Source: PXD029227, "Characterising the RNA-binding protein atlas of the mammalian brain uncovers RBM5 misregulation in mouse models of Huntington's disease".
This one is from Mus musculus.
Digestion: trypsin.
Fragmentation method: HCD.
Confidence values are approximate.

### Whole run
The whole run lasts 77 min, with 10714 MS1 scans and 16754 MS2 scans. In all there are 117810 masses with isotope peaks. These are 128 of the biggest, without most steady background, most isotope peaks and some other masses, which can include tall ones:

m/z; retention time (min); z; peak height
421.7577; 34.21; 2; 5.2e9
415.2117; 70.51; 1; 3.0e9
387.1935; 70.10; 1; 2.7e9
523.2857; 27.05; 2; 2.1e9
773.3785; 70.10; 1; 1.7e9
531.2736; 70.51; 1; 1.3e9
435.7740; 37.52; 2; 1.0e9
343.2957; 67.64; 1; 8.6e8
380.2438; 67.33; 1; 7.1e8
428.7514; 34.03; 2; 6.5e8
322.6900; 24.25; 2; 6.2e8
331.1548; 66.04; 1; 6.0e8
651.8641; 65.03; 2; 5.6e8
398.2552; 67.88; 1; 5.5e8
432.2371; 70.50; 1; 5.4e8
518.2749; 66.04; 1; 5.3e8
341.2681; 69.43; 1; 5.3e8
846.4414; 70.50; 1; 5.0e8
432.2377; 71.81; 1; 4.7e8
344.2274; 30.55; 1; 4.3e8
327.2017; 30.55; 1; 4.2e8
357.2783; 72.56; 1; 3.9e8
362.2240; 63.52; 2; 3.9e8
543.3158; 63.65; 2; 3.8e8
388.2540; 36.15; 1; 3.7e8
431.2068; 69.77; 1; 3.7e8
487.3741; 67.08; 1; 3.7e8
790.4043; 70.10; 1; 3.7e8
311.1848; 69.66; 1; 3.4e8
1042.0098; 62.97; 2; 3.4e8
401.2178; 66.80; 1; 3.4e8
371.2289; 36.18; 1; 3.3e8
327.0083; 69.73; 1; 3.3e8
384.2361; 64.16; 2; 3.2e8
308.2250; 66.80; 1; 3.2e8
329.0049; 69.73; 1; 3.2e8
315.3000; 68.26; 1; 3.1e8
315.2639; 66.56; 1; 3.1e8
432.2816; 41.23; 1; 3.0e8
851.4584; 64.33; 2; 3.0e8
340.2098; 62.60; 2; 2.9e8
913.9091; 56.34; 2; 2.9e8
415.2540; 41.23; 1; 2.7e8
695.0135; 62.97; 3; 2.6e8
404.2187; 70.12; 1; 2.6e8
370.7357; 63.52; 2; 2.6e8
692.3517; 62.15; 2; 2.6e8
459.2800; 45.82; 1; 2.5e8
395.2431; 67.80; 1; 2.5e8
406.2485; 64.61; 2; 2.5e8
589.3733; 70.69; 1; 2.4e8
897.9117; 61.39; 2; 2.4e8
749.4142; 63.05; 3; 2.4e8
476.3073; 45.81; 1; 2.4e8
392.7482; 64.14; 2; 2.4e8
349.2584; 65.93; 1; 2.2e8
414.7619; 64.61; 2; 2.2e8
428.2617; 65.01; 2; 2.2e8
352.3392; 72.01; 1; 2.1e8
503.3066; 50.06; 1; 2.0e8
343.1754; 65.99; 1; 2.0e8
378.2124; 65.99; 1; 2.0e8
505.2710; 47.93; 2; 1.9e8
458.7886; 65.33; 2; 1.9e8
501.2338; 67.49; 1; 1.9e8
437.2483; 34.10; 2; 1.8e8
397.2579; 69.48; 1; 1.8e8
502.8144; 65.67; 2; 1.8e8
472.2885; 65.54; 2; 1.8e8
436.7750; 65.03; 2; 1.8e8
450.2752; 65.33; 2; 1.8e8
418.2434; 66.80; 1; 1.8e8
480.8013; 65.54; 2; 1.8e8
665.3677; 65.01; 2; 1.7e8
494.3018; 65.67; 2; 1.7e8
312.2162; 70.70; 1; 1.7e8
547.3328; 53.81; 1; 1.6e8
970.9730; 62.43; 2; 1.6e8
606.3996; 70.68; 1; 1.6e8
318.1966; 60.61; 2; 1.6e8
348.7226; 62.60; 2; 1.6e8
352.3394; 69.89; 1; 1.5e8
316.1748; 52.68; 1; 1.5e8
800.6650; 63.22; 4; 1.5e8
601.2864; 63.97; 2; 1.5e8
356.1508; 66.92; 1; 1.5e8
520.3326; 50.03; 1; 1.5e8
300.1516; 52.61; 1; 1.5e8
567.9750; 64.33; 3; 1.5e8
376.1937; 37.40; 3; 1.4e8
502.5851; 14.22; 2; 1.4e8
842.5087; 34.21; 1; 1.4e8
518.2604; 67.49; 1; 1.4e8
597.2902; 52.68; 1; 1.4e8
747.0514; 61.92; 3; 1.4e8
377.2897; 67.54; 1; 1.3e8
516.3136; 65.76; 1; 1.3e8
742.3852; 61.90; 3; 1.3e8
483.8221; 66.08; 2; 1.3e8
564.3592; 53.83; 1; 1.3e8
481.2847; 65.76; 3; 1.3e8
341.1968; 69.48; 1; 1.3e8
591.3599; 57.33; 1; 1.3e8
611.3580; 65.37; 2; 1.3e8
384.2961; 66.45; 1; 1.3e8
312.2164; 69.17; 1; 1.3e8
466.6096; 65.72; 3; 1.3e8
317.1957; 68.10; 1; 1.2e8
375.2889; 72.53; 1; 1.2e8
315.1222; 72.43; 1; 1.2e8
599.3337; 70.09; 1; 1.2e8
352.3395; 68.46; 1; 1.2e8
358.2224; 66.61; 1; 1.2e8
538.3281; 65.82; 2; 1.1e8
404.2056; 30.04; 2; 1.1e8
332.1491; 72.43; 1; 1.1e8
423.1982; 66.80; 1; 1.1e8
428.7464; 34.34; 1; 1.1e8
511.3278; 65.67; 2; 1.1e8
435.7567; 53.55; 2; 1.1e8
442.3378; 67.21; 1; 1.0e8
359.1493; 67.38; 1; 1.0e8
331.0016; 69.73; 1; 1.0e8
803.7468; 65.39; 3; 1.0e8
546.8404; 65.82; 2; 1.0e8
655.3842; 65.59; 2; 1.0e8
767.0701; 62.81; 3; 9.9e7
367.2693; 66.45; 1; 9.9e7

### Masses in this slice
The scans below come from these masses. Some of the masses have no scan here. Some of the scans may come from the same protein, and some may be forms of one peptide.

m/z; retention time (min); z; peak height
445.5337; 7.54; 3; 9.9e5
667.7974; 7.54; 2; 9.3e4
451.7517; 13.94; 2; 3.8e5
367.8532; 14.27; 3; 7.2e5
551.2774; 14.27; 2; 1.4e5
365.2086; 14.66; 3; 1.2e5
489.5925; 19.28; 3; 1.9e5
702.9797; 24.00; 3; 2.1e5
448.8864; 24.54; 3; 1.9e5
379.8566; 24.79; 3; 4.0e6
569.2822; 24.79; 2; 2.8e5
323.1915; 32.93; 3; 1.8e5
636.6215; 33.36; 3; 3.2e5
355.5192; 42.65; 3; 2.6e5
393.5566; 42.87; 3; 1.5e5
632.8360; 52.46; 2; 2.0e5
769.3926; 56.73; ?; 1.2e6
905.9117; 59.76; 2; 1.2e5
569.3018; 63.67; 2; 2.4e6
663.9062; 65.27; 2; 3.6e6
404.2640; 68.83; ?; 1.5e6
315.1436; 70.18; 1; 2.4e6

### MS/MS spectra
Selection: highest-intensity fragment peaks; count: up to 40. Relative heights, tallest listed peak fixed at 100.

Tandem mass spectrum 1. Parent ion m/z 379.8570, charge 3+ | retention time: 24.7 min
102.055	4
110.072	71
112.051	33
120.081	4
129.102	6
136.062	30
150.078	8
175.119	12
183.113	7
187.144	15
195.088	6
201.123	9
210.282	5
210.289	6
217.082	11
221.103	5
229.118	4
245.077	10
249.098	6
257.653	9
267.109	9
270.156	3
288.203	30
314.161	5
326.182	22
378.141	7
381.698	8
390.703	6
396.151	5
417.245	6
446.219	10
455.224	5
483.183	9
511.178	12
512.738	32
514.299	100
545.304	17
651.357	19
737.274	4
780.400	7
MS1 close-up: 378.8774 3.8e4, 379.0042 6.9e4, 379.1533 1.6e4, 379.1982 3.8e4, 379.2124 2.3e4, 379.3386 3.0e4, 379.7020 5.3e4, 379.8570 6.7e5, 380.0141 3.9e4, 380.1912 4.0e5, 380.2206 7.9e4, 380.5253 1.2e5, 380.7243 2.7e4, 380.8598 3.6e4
Labelled peaks:
| m/z | ion |
|---|---|
| 175.119 | y1 +R |
| 288.203 | y2 +L |
| 417.245 | y3 +E |
| 514.299 | y4 +P |
| 257.653 | y4++ |
| 651.357 | y5 +H |
| 326.182 | y5++ |
| 780.400 | y6 +E |
| 390.703 | y6++ |
| 455.224 | y7++ +E |
| 512.738 | y8++ +D |
| 229.118 | b2 +LD |
| 381.698 | y6-H2O++ |
| 446.219 | y7-H2O++ |
| 201.123 | a2 |
| 217.082 | internal DE-CO |
| 245.077 | internal DE |
| 249.098 | internal EH-H2O |
| 267.109 | internal EH |
| 378.141 | internal EEH-H2O |
| 396.151 | internal EEH |
| 511.178 | internal DEEH |
| 102.055 | immonium E |
| 110.072 | immonium H |
Peptide candidates:
- LDEEHPELR, probability 99%
Source protein: Secernin-1 (Scrn1, Q9CZC8)

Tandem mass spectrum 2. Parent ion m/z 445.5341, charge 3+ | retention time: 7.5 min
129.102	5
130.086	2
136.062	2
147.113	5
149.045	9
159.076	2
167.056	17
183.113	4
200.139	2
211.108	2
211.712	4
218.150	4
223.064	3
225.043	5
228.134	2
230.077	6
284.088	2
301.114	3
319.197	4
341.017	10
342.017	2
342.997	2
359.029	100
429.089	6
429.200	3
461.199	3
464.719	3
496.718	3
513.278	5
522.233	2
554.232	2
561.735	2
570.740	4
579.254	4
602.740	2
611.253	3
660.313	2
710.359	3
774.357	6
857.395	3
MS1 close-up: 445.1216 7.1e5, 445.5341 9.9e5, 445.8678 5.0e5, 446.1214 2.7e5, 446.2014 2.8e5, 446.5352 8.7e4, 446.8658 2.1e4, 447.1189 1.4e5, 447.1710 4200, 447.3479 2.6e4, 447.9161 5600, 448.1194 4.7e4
Labelled peaks:
| m/z | ion |
|---|---|
| 147.113 | y1 +K |
| 218.150 | y2 +A |
| 319.197 | y3 +T |
| 513.278 | y5 +GH |
| 660.313 | y6 +M[Oxidation] |
| 774.357 | y7 +N |
| 461.199 | y8++ +M[Oxidation] |
| 496.718 | y9++ +A |
| 554.232 | y10++ +D |
| 611.253 | y11++ +N |
| 228.134 | b2 +IN |
| 129.102 | y1-H2O |
| 130.086 | y1-NH3 |
| 710.359 | y7-CH4SO |
| 857.395 | y8-CH4SO |
| 429.200 | y8-CH4SO++ |
| 464.719 | y9-CH4SO++ |
| 522.233 | y10-CH4SO++ |
| 579.254 | y11-CH4SO++ |
| 602.740 | y11-NH3++ |
| 211.108 | b2-NH3 |
| 200.139 | a2 |
Peptide candidates:
- INDAM[Oxidation]NM[Oxidation]GHTAK, probability 99%
Source protein: Ubiquinone biosynthesis protein COQ9, mitochondrial (Coq9, Q8K1Z0)

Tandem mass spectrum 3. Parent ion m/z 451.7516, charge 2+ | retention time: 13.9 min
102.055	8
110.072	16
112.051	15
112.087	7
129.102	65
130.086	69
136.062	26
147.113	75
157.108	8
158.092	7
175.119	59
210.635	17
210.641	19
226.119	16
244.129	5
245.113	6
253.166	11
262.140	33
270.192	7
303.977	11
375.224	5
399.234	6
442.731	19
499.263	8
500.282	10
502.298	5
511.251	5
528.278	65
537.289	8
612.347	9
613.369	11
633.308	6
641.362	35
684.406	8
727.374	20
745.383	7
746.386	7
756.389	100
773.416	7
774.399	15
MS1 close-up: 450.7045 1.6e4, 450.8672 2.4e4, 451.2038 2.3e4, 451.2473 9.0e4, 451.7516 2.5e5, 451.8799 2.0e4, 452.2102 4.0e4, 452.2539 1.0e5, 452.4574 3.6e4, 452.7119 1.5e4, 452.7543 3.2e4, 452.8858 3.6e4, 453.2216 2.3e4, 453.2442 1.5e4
Labelled peaks:
| m/z | ion |
|---|---|
| 147.113 | y1 +K |
| 262.140 | y2 +D |
| 375.224 | y3 +I |
| 633.308 | y5 +EE |
| 270.192 | b2 +IR |
| 399.234 | b3 +E |
| 528.278 | b4 +E |
| 641.362 | b5 +I |
| 756.389 | b6 +D |
| 129.102 | y1-H2O |
| 130.086 | y1-NH3 |
| 244.129 | y2-H2O |
| 245.113 | y2-NH3 |
| 253.166 | b2-NH3 |
| 511.251 | b4-NH3 |
| 500.282 | a4 |
| 613.369 | a5 |
| 102.055 | immonium E |
| 112.087 | immonium R-NH3 |
Peptide candidates:
- IREEIDK, probability 70%

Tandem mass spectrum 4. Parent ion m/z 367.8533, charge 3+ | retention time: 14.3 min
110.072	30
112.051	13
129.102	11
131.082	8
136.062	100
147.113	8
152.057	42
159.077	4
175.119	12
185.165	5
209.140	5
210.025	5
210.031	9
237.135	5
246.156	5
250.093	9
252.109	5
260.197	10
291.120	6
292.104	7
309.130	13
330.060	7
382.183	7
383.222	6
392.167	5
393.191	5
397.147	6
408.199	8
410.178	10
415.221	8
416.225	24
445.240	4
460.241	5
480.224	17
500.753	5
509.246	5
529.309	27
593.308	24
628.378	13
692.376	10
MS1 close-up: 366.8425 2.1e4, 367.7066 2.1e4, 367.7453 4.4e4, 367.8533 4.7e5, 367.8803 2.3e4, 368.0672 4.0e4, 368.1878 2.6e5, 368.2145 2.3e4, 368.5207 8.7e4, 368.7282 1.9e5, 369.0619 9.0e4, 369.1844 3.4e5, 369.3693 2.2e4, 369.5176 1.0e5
Labelled peaks:
| m/z | ion |
|---|---|
| 175.119 | y1 +R |
| 246.156 | y2 +A |
| 393.191 | y3 +M[Oxidation] |
| 480.224 | y4 +S |
| 593.308 | y5 +L |
| 692.376 | y6 +V |
| 415.221 | y7++ +H |
| 500.753 | y9++ +GN |
| 159.077 | b2 +TG |
| 410.178 | b4 +NH |
| 509.246 | b5 +V |
| 416.225 | y4-CH4SO |
| 529.309 | y5-CH4SO |
| 628.378 | y6-CH4SO |
| 383.222 | y7-CH4SO++ |
| 392.167 | b4-H2O |
| 131.082 | a2 |
| 382.183 | a4 |
| 309.130 | internal GNH |
| 408.199 | internal GNHV |
| 110.072 | immonium H |
Peptide candidates:
- TGNHVLSM[Oxidation]AR, probability 99%
Source protein: Copine-5 (Cpne5, Q8JZW4)

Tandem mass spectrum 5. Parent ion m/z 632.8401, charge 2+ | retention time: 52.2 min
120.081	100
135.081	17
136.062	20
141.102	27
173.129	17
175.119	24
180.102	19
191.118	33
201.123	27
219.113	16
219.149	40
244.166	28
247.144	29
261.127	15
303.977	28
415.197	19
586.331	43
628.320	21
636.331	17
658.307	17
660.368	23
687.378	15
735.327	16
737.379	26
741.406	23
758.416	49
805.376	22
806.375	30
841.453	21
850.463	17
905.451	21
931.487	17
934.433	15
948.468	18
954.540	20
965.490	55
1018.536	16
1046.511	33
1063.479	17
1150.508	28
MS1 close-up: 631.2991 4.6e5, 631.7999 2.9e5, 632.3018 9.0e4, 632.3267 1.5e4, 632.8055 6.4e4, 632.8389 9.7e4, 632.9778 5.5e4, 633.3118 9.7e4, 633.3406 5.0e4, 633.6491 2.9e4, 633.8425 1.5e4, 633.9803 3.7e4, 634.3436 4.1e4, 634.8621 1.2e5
Labelled peaks:
| m/z | ion |
|---|---|
| 175.119 | y1 +R |
| 586.331 | y5 |
| 687.378 | y6 +T |
| 758.416 | y7 +A |
| 905.451 | y8 +M[Oxidation] |
| 1018.536 | y9 +L |
| 247.144 | b2 +FV |
| 841.453 | y8-CH4SO |
| 954.540 | y9-CH4SO |
| 219.149 | a2 |
| 120.081 | immonium F |
Peptide candidates:
- FVLM[Oxidation]ATPNLSR, probability 99%
Source protein: Arf-GAP with GTPase, ANK repeat and PH domain-containing protein 1 (Agap1, Q8BXK8)

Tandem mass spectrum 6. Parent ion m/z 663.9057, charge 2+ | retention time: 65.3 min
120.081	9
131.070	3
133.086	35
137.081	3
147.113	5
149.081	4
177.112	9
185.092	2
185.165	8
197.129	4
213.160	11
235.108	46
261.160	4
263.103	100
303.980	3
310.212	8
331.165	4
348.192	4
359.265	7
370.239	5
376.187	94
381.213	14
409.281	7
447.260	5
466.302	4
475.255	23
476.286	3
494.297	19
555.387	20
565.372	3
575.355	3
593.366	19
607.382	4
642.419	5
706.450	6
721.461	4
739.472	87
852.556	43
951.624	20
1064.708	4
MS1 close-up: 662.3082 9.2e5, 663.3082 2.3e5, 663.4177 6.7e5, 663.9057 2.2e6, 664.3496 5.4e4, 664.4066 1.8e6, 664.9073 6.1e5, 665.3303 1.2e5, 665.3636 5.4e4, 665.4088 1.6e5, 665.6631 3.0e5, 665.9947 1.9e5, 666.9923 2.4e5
Labelled peaks:
| m/z | ion |
|---|---|
| 147.113 | y1 +K |
| 359.265 | y3 +LV |
| 555.387 | y5 +PV |
| 642.419 | y6 +S |
| 739.472 | y7 +P |
| 370.239 | y7++ |
| 852.556 | y8 +I |
| 951.624 | y9 +V |
| 1064.708 | y10 +L |
| 263.103 | b2 +DF |
| 376.187 | b3 +L |
| 475.255 | b4 +V |
| 721.461 | y7-H2O |
| 235.108 | a2 |
| 348.192 | a3 |
| 447.260 | a4 |
| 185.092 | internal PS |
| 185.165 | internal LV-CO |
| 197.129 | internal PV |
| 213.160 | internal LV |
| 261.160 | internal FL |
| 310.212 | internal VIP |
| 381.213 | internal PSPV |
| 409.281 | internal PVLV |
| 494.297 | internal PSPVL |
| 593.366 | internal PSPVLV |
| 120.081 | immonium F |
Peptide candidates:
- DFLVIPSPVLVK, probability 99%
Source protein: Phosphatidylinositol 4-kinase alpha (Pi4ka, E9Q3L2)

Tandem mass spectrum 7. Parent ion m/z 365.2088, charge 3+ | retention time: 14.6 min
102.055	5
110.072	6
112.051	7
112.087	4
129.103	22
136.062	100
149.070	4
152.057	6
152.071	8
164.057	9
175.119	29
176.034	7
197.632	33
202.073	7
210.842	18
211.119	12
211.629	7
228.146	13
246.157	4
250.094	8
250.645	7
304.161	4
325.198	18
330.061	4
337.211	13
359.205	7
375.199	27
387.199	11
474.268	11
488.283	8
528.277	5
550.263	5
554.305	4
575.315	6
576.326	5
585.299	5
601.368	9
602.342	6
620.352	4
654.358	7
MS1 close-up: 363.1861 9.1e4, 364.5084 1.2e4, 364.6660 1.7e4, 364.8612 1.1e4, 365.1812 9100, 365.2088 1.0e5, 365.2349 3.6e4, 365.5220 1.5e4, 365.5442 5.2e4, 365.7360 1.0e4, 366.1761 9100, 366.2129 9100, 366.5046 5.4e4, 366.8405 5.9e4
Labelled peaks:
| m/z | ion |
|---|---|
| 175.119 | y1 +R |
| 304.161 | y2 +E |
| 375.199 | y3 +A |
| 474.268 | y4 +V |
| 575.315 | y5 +T |
| 228.146 | b2 +AR |
| 325.198 | b3 +P |
| 211.629 | b4++ +P |
| 620.352 | b6 +PT |
| 654.358 | y6-H2O |
| 211.119 | b2-NH3 |
| 602.342 | b6-H2O |
| 359.205 | precursor-H2O+++ |
| 102.055 | immonium E |
| 112.087 | immonium R-NH3 |
Peptide candidates:
- ARPPPTVAER, probability 99%
Source protein: BTB/POZ domain-containing protein 17 (Btbd17, Q9DB72)

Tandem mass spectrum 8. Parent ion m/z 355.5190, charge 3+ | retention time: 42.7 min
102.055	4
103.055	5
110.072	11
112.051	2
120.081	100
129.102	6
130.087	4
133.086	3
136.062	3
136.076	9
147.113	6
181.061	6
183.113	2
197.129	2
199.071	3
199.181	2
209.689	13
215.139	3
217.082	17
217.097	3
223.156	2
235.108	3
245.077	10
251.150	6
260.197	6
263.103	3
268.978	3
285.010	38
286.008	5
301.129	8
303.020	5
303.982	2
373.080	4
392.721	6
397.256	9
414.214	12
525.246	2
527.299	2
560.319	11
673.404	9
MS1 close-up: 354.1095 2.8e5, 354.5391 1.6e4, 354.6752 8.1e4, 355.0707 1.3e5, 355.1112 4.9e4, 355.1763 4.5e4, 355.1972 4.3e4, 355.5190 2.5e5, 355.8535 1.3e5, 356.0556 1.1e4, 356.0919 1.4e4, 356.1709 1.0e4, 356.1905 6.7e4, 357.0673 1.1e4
Labelled peaks:
| m/z | ion |
|---|---|
| 147.113 | y1 +K |
| 260.197 | y2 +L |
| 397.256 | y3 +H |
| 560.319 | y4 +Y |
| 673.404 | y5 +L |
| 263.103 | b2 +FD |
| 129.102 | y1-H2O |
| 130.087 | y1-NH3 |
| 392.721 | y6-H2O++ |
| 235.108 | a2 |
| 217.082 | internal DE-CO |
| 223.156 | internal HL-CO |
| 245.077 | internal DE |
| 251.150 | internal HL |
| 301.129 | internal YH |
| 414.214 | internal LYH |
| 527.299 | internal LYHL |
| 102.055 | immonium E |
| 110.072 | immonium H |
| 120.081 | immonium F |
| 136.076 | immonium Y |
Peptide candidates:
- FDELYHLK, probability 99%
Source protein: Disks large-associated protein 4 (Dlgap4, B1AZP2)

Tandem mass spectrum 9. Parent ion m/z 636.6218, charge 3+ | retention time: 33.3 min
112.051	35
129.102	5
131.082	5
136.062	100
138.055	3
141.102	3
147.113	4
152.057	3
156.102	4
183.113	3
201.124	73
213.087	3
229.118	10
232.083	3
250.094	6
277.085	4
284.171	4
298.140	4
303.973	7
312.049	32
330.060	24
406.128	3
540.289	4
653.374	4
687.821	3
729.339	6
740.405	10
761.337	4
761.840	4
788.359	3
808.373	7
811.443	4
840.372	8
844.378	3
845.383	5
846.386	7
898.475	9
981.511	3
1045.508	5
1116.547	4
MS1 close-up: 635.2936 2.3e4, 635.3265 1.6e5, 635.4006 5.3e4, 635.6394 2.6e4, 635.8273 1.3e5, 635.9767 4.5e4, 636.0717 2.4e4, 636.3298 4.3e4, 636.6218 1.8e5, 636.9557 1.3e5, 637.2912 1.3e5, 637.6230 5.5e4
Labelled peaks:
| m/z | ion |
|---|---|
| 147.113 | y1 +K |
| 284.171 | y2 +H |
| 540.289 | y4 +QQ |
| 653.374 | y5 +L |
| 740.405 | y6 +S |
| 811.443 | y7 +A |
| 898.475 | y8 +S |
| 1045.508 | y9 +M[Oxidation] |
| 1116.547 | y10 +A |
| 687.821 | y12++ +EE |
| 761.337 | y13++ +M[Oxidation] |
| 840.372 | y15++ +SA |
| 229.118 | b2 +DI |
| 129.102 | y1-H2O |
| 981.511 | y9-CH4SO |
| 729.339 | y13-CH4SO++ |
| 808.373 | y15-CH4SO++ |
| 298.140 | b3-H2O |
| 201.124 | a2 |
| 406.128 | internal M[Oxidation]EE |
| 761.840 | y13++ isotope |
Peptide candidates:
- DISAM[Oxidation]EEAM[Oxidation]SASLQQHK, probability 99%
Source protein: Exocyst complex component 4 (Exoc4, O35382)

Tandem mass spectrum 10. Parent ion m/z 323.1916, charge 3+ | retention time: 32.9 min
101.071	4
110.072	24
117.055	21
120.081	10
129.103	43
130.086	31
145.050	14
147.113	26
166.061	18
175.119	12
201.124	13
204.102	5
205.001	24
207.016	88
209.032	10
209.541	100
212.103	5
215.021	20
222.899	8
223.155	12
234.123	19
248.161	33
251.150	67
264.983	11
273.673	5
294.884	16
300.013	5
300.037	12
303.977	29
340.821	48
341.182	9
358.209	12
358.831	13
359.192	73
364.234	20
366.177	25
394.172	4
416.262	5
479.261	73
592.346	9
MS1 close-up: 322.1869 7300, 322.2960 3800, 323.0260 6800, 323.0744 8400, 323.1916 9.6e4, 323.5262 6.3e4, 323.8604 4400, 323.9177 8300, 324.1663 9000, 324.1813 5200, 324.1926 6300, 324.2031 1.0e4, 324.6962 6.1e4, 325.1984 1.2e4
Labelled peaks:
| m/z | ion |
|---|---|
| 147.113 | y1 +K |
| 248.161 | y2 +T |
| 251.150 | b2 +IH |
| 364.234 | b3 +I |
| 479.261 | b4 +D |
| 592.346 | b5 +L |
| 129.103 | y1-H2O |
| 130.086 | y1-NH3 |
| 358.209 | y3-H2O |
| 359.192 | y3-NH3 |
| 223.155 | a2 |
| 366.177 | internal HID |
| 101.071 | immonium Q |
| 110.072 | immonium H |
Peptide candidates:
- IHIDLQTK, probability 99%
Source protein: N-acyl-phosphatidylethanolamine-hydrolyzing phospholipase D (Napepld, Q8BH82)

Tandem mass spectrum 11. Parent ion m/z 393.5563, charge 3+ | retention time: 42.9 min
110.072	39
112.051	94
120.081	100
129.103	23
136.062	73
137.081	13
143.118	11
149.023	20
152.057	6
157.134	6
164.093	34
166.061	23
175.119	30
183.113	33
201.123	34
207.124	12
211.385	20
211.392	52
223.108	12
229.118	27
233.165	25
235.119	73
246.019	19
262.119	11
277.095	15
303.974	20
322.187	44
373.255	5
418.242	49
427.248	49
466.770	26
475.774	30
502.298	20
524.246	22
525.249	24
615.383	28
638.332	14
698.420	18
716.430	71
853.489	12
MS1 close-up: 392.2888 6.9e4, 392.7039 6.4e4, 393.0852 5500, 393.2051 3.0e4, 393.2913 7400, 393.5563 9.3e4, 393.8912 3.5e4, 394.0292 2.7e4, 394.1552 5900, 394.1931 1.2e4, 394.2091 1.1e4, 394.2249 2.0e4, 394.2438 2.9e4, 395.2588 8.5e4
Labelled peaks:
| m/z | ion |
|---|---|
| 175.119 | y1 +R |
| 373.255 | y3 +VV |
| 502.298 | y4 +E |
| 615.383 | y5 +L |
| 716.430 | y6 +T |
| 853.489 | y7 +H |
| 427.248 | y7++ |
| 475.774 | y8++ +P |
| 229.118 | b2 +LD |
| 698.420 | y6-H2O |
| 418.242 | y7-H2O++ |
| 466.770 | y8-H2O++ |
| 201.123 | a2 |
| 110.072 | immonium H |
Peptide candidates:
- LDPHTLEVVR, probability 99%
Source protein: Noelin-2 (Olfm2, Q8BM13)

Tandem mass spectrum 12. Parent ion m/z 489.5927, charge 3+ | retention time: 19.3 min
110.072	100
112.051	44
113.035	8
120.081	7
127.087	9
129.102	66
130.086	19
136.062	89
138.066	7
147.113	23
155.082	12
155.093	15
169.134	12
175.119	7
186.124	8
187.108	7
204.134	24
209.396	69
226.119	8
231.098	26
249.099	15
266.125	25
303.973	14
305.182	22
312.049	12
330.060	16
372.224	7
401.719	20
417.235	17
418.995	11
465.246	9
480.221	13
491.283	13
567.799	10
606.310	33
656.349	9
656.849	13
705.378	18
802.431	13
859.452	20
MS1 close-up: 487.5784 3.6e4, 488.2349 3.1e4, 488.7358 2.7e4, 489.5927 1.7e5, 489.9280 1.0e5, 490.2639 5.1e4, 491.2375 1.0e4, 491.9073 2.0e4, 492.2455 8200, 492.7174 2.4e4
Labelled peaks:
| m/z | ion |
|---|---|
| 147.113 | y1 +K |
| 204.134 | y2 +G |
| 305.182 | y3 +T |
| 491.283 | y5 +SV |
| 606.310 | y6 +D |
| 705.378 | y7 +V |
| 802.431 | y8 +P |
| 401.719 | y8++ |
| 859.452 | y9 +G |
| 266.125 | b2 +HQ |
| 480.221 | b4 +VD |
| 129.102 | y1-H2O |
| 130.086 | y1-NH3 |
| 186.124 | y2-H2O |
| 187.108 | y2-NH3 |
| 656.349 | y13-H2O++ |
| 249.099 | b2-NH3 |
| 127.087 | internal GP-CO |
| 155.082 | internal GP |
| 110.072 | immonium H |
| 656.849 | y13-H2O++ isotope |
Peptide candidates:
- HQVDKGPVDSVTGK, probability 99%
Source protein: Plexin-B1 (Plxnb1, Q8CJH3)

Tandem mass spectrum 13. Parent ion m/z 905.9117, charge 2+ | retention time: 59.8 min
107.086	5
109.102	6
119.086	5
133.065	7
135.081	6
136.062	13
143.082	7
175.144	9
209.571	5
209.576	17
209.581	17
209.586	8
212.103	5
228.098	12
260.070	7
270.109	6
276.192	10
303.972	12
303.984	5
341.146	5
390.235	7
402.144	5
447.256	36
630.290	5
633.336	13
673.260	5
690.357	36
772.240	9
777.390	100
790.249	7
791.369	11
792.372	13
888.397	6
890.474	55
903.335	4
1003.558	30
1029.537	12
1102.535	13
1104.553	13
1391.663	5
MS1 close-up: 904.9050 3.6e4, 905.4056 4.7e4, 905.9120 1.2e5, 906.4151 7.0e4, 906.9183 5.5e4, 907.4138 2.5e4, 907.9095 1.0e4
Labelled peaks: nothing assigned
Peptide candidates: unassigned

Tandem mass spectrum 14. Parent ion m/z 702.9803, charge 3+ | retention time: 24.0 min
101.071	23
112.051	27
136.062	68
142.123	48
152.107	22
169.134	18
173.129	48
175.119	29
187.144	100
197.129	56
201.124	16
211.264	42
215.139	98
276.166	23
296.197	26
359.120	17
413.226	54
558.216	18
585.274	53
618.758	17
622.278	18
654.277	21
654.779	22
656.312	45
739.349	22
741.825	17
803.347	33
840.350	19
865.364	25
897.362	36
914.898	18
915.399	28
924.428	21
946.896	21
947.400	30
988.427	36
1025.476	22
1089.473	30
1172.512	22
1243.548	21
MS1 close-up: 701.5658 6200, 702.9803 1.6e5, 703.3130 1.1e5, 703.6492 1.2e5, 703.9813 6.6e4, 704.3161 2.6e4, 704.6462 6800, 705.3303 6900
Labelled peaks:
| m/z | ion |
|---|---|
| 175.119 | y1 +R |
| 276.166 | y2 +T |
| 413.226 | y3 +H |
| 585.274 | y5 +GD |
| 656.312 | y6 +A |
| 803.347 | y7 +M[Oxidation] |
| 988.427 | y9 +GQ |
| 1089.473 | y10 +T |
| 618.758 | y11++ +M[Oxidation] |
| 654.277 | y12++ +A |
| 897.362 | y16++ |
| 946.896 | y17++ +V |
| 215.139 | b2 +LT |
| 739.349 | y7-CH4SO |
| 924.428 | y9-CH4SO |
| 1025.476 | y10-CH4SO |
| 1172.512 | y11-CH4SO |
| 1243.548 | y12-CH4SO |
| 622.278 | y12-CH4SO++ |
| 865.364 | y16-CH4SO++ |
| 914.898 | y17-CH4SO++ |
| 197.129 | b2-H2O |
| 296.197 | b3-H2O |
| 187.144 | a2 |
| 173.129 | internal TV-CO |
| 201.124 | internal TV |
| 359.120 | internal DDQ |
| 101.071 | immonium Q |
| 654.779 | y12++ isotope |
| 915.399 | y17-CH4SO++ isotope |
| 947.400 | y17++ isotope |
Peptide candidates:
- LTVDDQQAM[Oxidation]TGQM[Oxidation]AGDHTR, probability 99%
Source protein: Neurexin-1 (Nrxn1, Q9CS84)

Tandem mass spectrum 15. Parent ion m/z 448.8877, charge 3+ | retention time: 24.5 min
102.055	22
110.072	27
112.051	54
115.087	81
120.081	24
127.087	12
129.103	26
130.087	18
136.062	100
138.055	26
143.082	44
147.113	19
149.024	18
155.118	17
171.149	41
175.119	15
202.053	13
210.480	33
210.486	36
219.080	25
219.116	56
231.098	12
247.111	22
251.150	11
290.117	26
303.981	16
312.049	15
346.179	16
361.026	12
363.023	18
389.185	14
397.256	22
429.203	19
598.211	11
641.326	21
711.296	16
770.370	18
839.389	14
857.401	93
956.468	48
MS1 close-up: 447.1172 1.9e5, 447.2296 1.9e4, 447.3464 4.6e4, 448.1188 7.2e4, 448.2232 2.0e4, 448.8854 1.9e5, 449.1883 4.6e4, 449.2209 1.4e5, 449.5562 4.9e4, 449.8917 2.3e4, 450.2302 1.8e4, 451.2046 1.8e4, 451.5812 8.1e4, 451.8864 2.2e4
Labelled peaks:
| m/z | ion |
|---|---|
| 147.113 | y1 +K |
| 397.256 | y3 +HL |
| 641.326 | y5 +ED |
| 770.370 | y6 +E |
| 857.401 | y7 +S |
| 429.203 | y7++ |
| 956.468 | y8 +V |
| 143.082 | b2 +AA |
| 290.117 | b3 +M[Oxidation] |
| 389.185 | b4 +V |
| 129.103 | y1-H2O |
| 130.087 | y1-NH3 |
| 839.389 | y7-H2O |
| 115.087 | a2 |
| 219.080 | internal AM[Oxidation] |
| 219.116 | internal M[Oxidation]V-CO |
| 247.111 | internal M[Oxidation]V |
| 251.150 | internal HL |
| 346.179 | internal M[Oxidation]VV |
| 102.055 | immonium E |
| 110.072 | immonium H |
Peptide candidates:
- AAM[Oxidation]VVSEEDHLK, probability 99%
Source protein: Ryanodine receptor 2 (Ryr2, E9Q401)

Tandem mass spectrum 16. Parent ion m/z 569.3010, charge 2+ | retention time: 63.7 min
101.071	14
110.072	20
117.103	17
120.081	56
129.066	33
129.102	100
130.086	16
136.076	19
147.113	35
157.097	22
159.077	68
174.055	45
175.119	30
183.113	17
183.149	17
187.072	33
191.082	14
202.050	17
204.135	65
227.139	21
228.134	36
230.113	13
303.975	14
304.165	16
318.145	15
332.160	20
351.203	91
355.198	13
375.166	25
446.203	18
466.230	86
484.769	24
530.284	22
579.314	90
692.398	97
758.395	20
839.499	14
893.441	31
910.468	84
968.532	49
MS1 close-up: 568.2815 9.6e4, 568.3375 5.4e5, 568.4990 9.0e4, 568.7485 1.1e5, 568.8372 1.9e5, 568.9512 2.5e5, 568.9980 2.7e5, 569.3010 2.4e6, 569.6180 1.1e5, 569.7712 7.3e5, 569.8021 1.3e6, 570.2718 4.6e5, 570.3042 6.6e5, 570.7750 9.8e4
Labelled peaks:
| m/z | ion |
|---|---|
| 147.113 | y1 +K |
| 204.135 | y2 +G |
| 351.203 | y3 +F |
| 466.230 | y4 +D |
| 579.314 | y5 +I |
| 692.398 | y6 +L |
| 910.468 | y7 +W[Dioxidation] |
| 129.066 | b2 +AG |
| 228.134 | b3 +V |
| 446.203 | b4 +W[Dioxidation] |
| 129.102 | y1-H2O |
| 130.086 | y1-NH3 |
| 893.441 | y7-NH3 |
| 101.071 | a2 |
| 157.097 | internal GV |
| 304.165 | internal W[Dioxidation]L-CO |
| 318.145 | internal VW[Dioxidation] |
| 332.160 | internal W[Dioxidation]L |
| 375.166 | internal GVW[Dioxidation] |
| 120.081 | immonium F |
Peptide candidates:
- AGVW[Dioxidation]LIDFGK, probability 90%
Source protein: Inositol-trisphosphate 3-kinase A (Itpka, Q8R071)

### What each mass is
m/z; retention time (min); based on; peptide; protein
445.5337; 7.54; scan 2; INDAM[Oxidation]NM[Oxidation]GHTAK; Coq9
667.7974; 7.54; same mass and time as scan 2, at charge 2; INDAM[Oxidation]NM[Oxidation]GHTAK; Coq9
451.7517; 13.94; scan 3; IREEIDK (uncertain); -
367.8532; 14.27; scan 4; TGNHVLSM[Oxidation]AR; Cpne5
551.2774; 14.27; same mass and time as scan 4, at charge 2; TGNHVLSM[Oxidation]AR; Cpne5
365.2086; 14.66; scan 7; ARPPPTVAER; Btbd17
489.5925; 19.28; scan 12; HQVDKGPVDSVTGK; Plxnb1
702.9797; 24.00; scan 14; LTVDDQQAM[Oxidation]TGQM[Oxidation]AGDHTR; Nrxn1
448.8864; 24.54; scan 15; AAM[Oxidation]VVSEEDHLK; Ryr2
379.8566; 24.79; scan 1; LDEEHPELR; Scrn1
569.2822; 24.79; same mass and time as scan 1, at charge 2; LDEEHPELR; Scrn1
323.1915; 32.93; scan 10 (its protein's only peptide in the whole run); IHIDLQTK; Napepld (rests on one peptide)
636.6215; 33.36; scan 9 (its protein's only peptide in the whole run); DISAM[Oxidation]EEAM[Oxidation]SASLQQHK; Exoc4 (rests on one peptide)
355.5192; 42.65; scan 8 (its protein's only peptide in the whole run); FDELYHLK; Dlgap4 (rests on one peptide)
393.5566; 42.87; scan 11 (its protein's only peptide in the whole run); LDPHTLEVVR; Olfm2 (rests on one peptide)
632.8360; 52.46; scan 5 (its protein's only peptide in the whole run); FVLM[Oxidation]ATPNLSR; Agap1 (rests on one peptide)
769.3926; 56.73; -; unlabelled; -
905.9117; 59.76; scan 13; unlabelled; -
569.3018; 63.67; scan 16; AGVW[Dioxidation]LIDFGK; Itpka
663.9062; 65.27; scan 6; DFLVIPSPVLVK; Pi4ka
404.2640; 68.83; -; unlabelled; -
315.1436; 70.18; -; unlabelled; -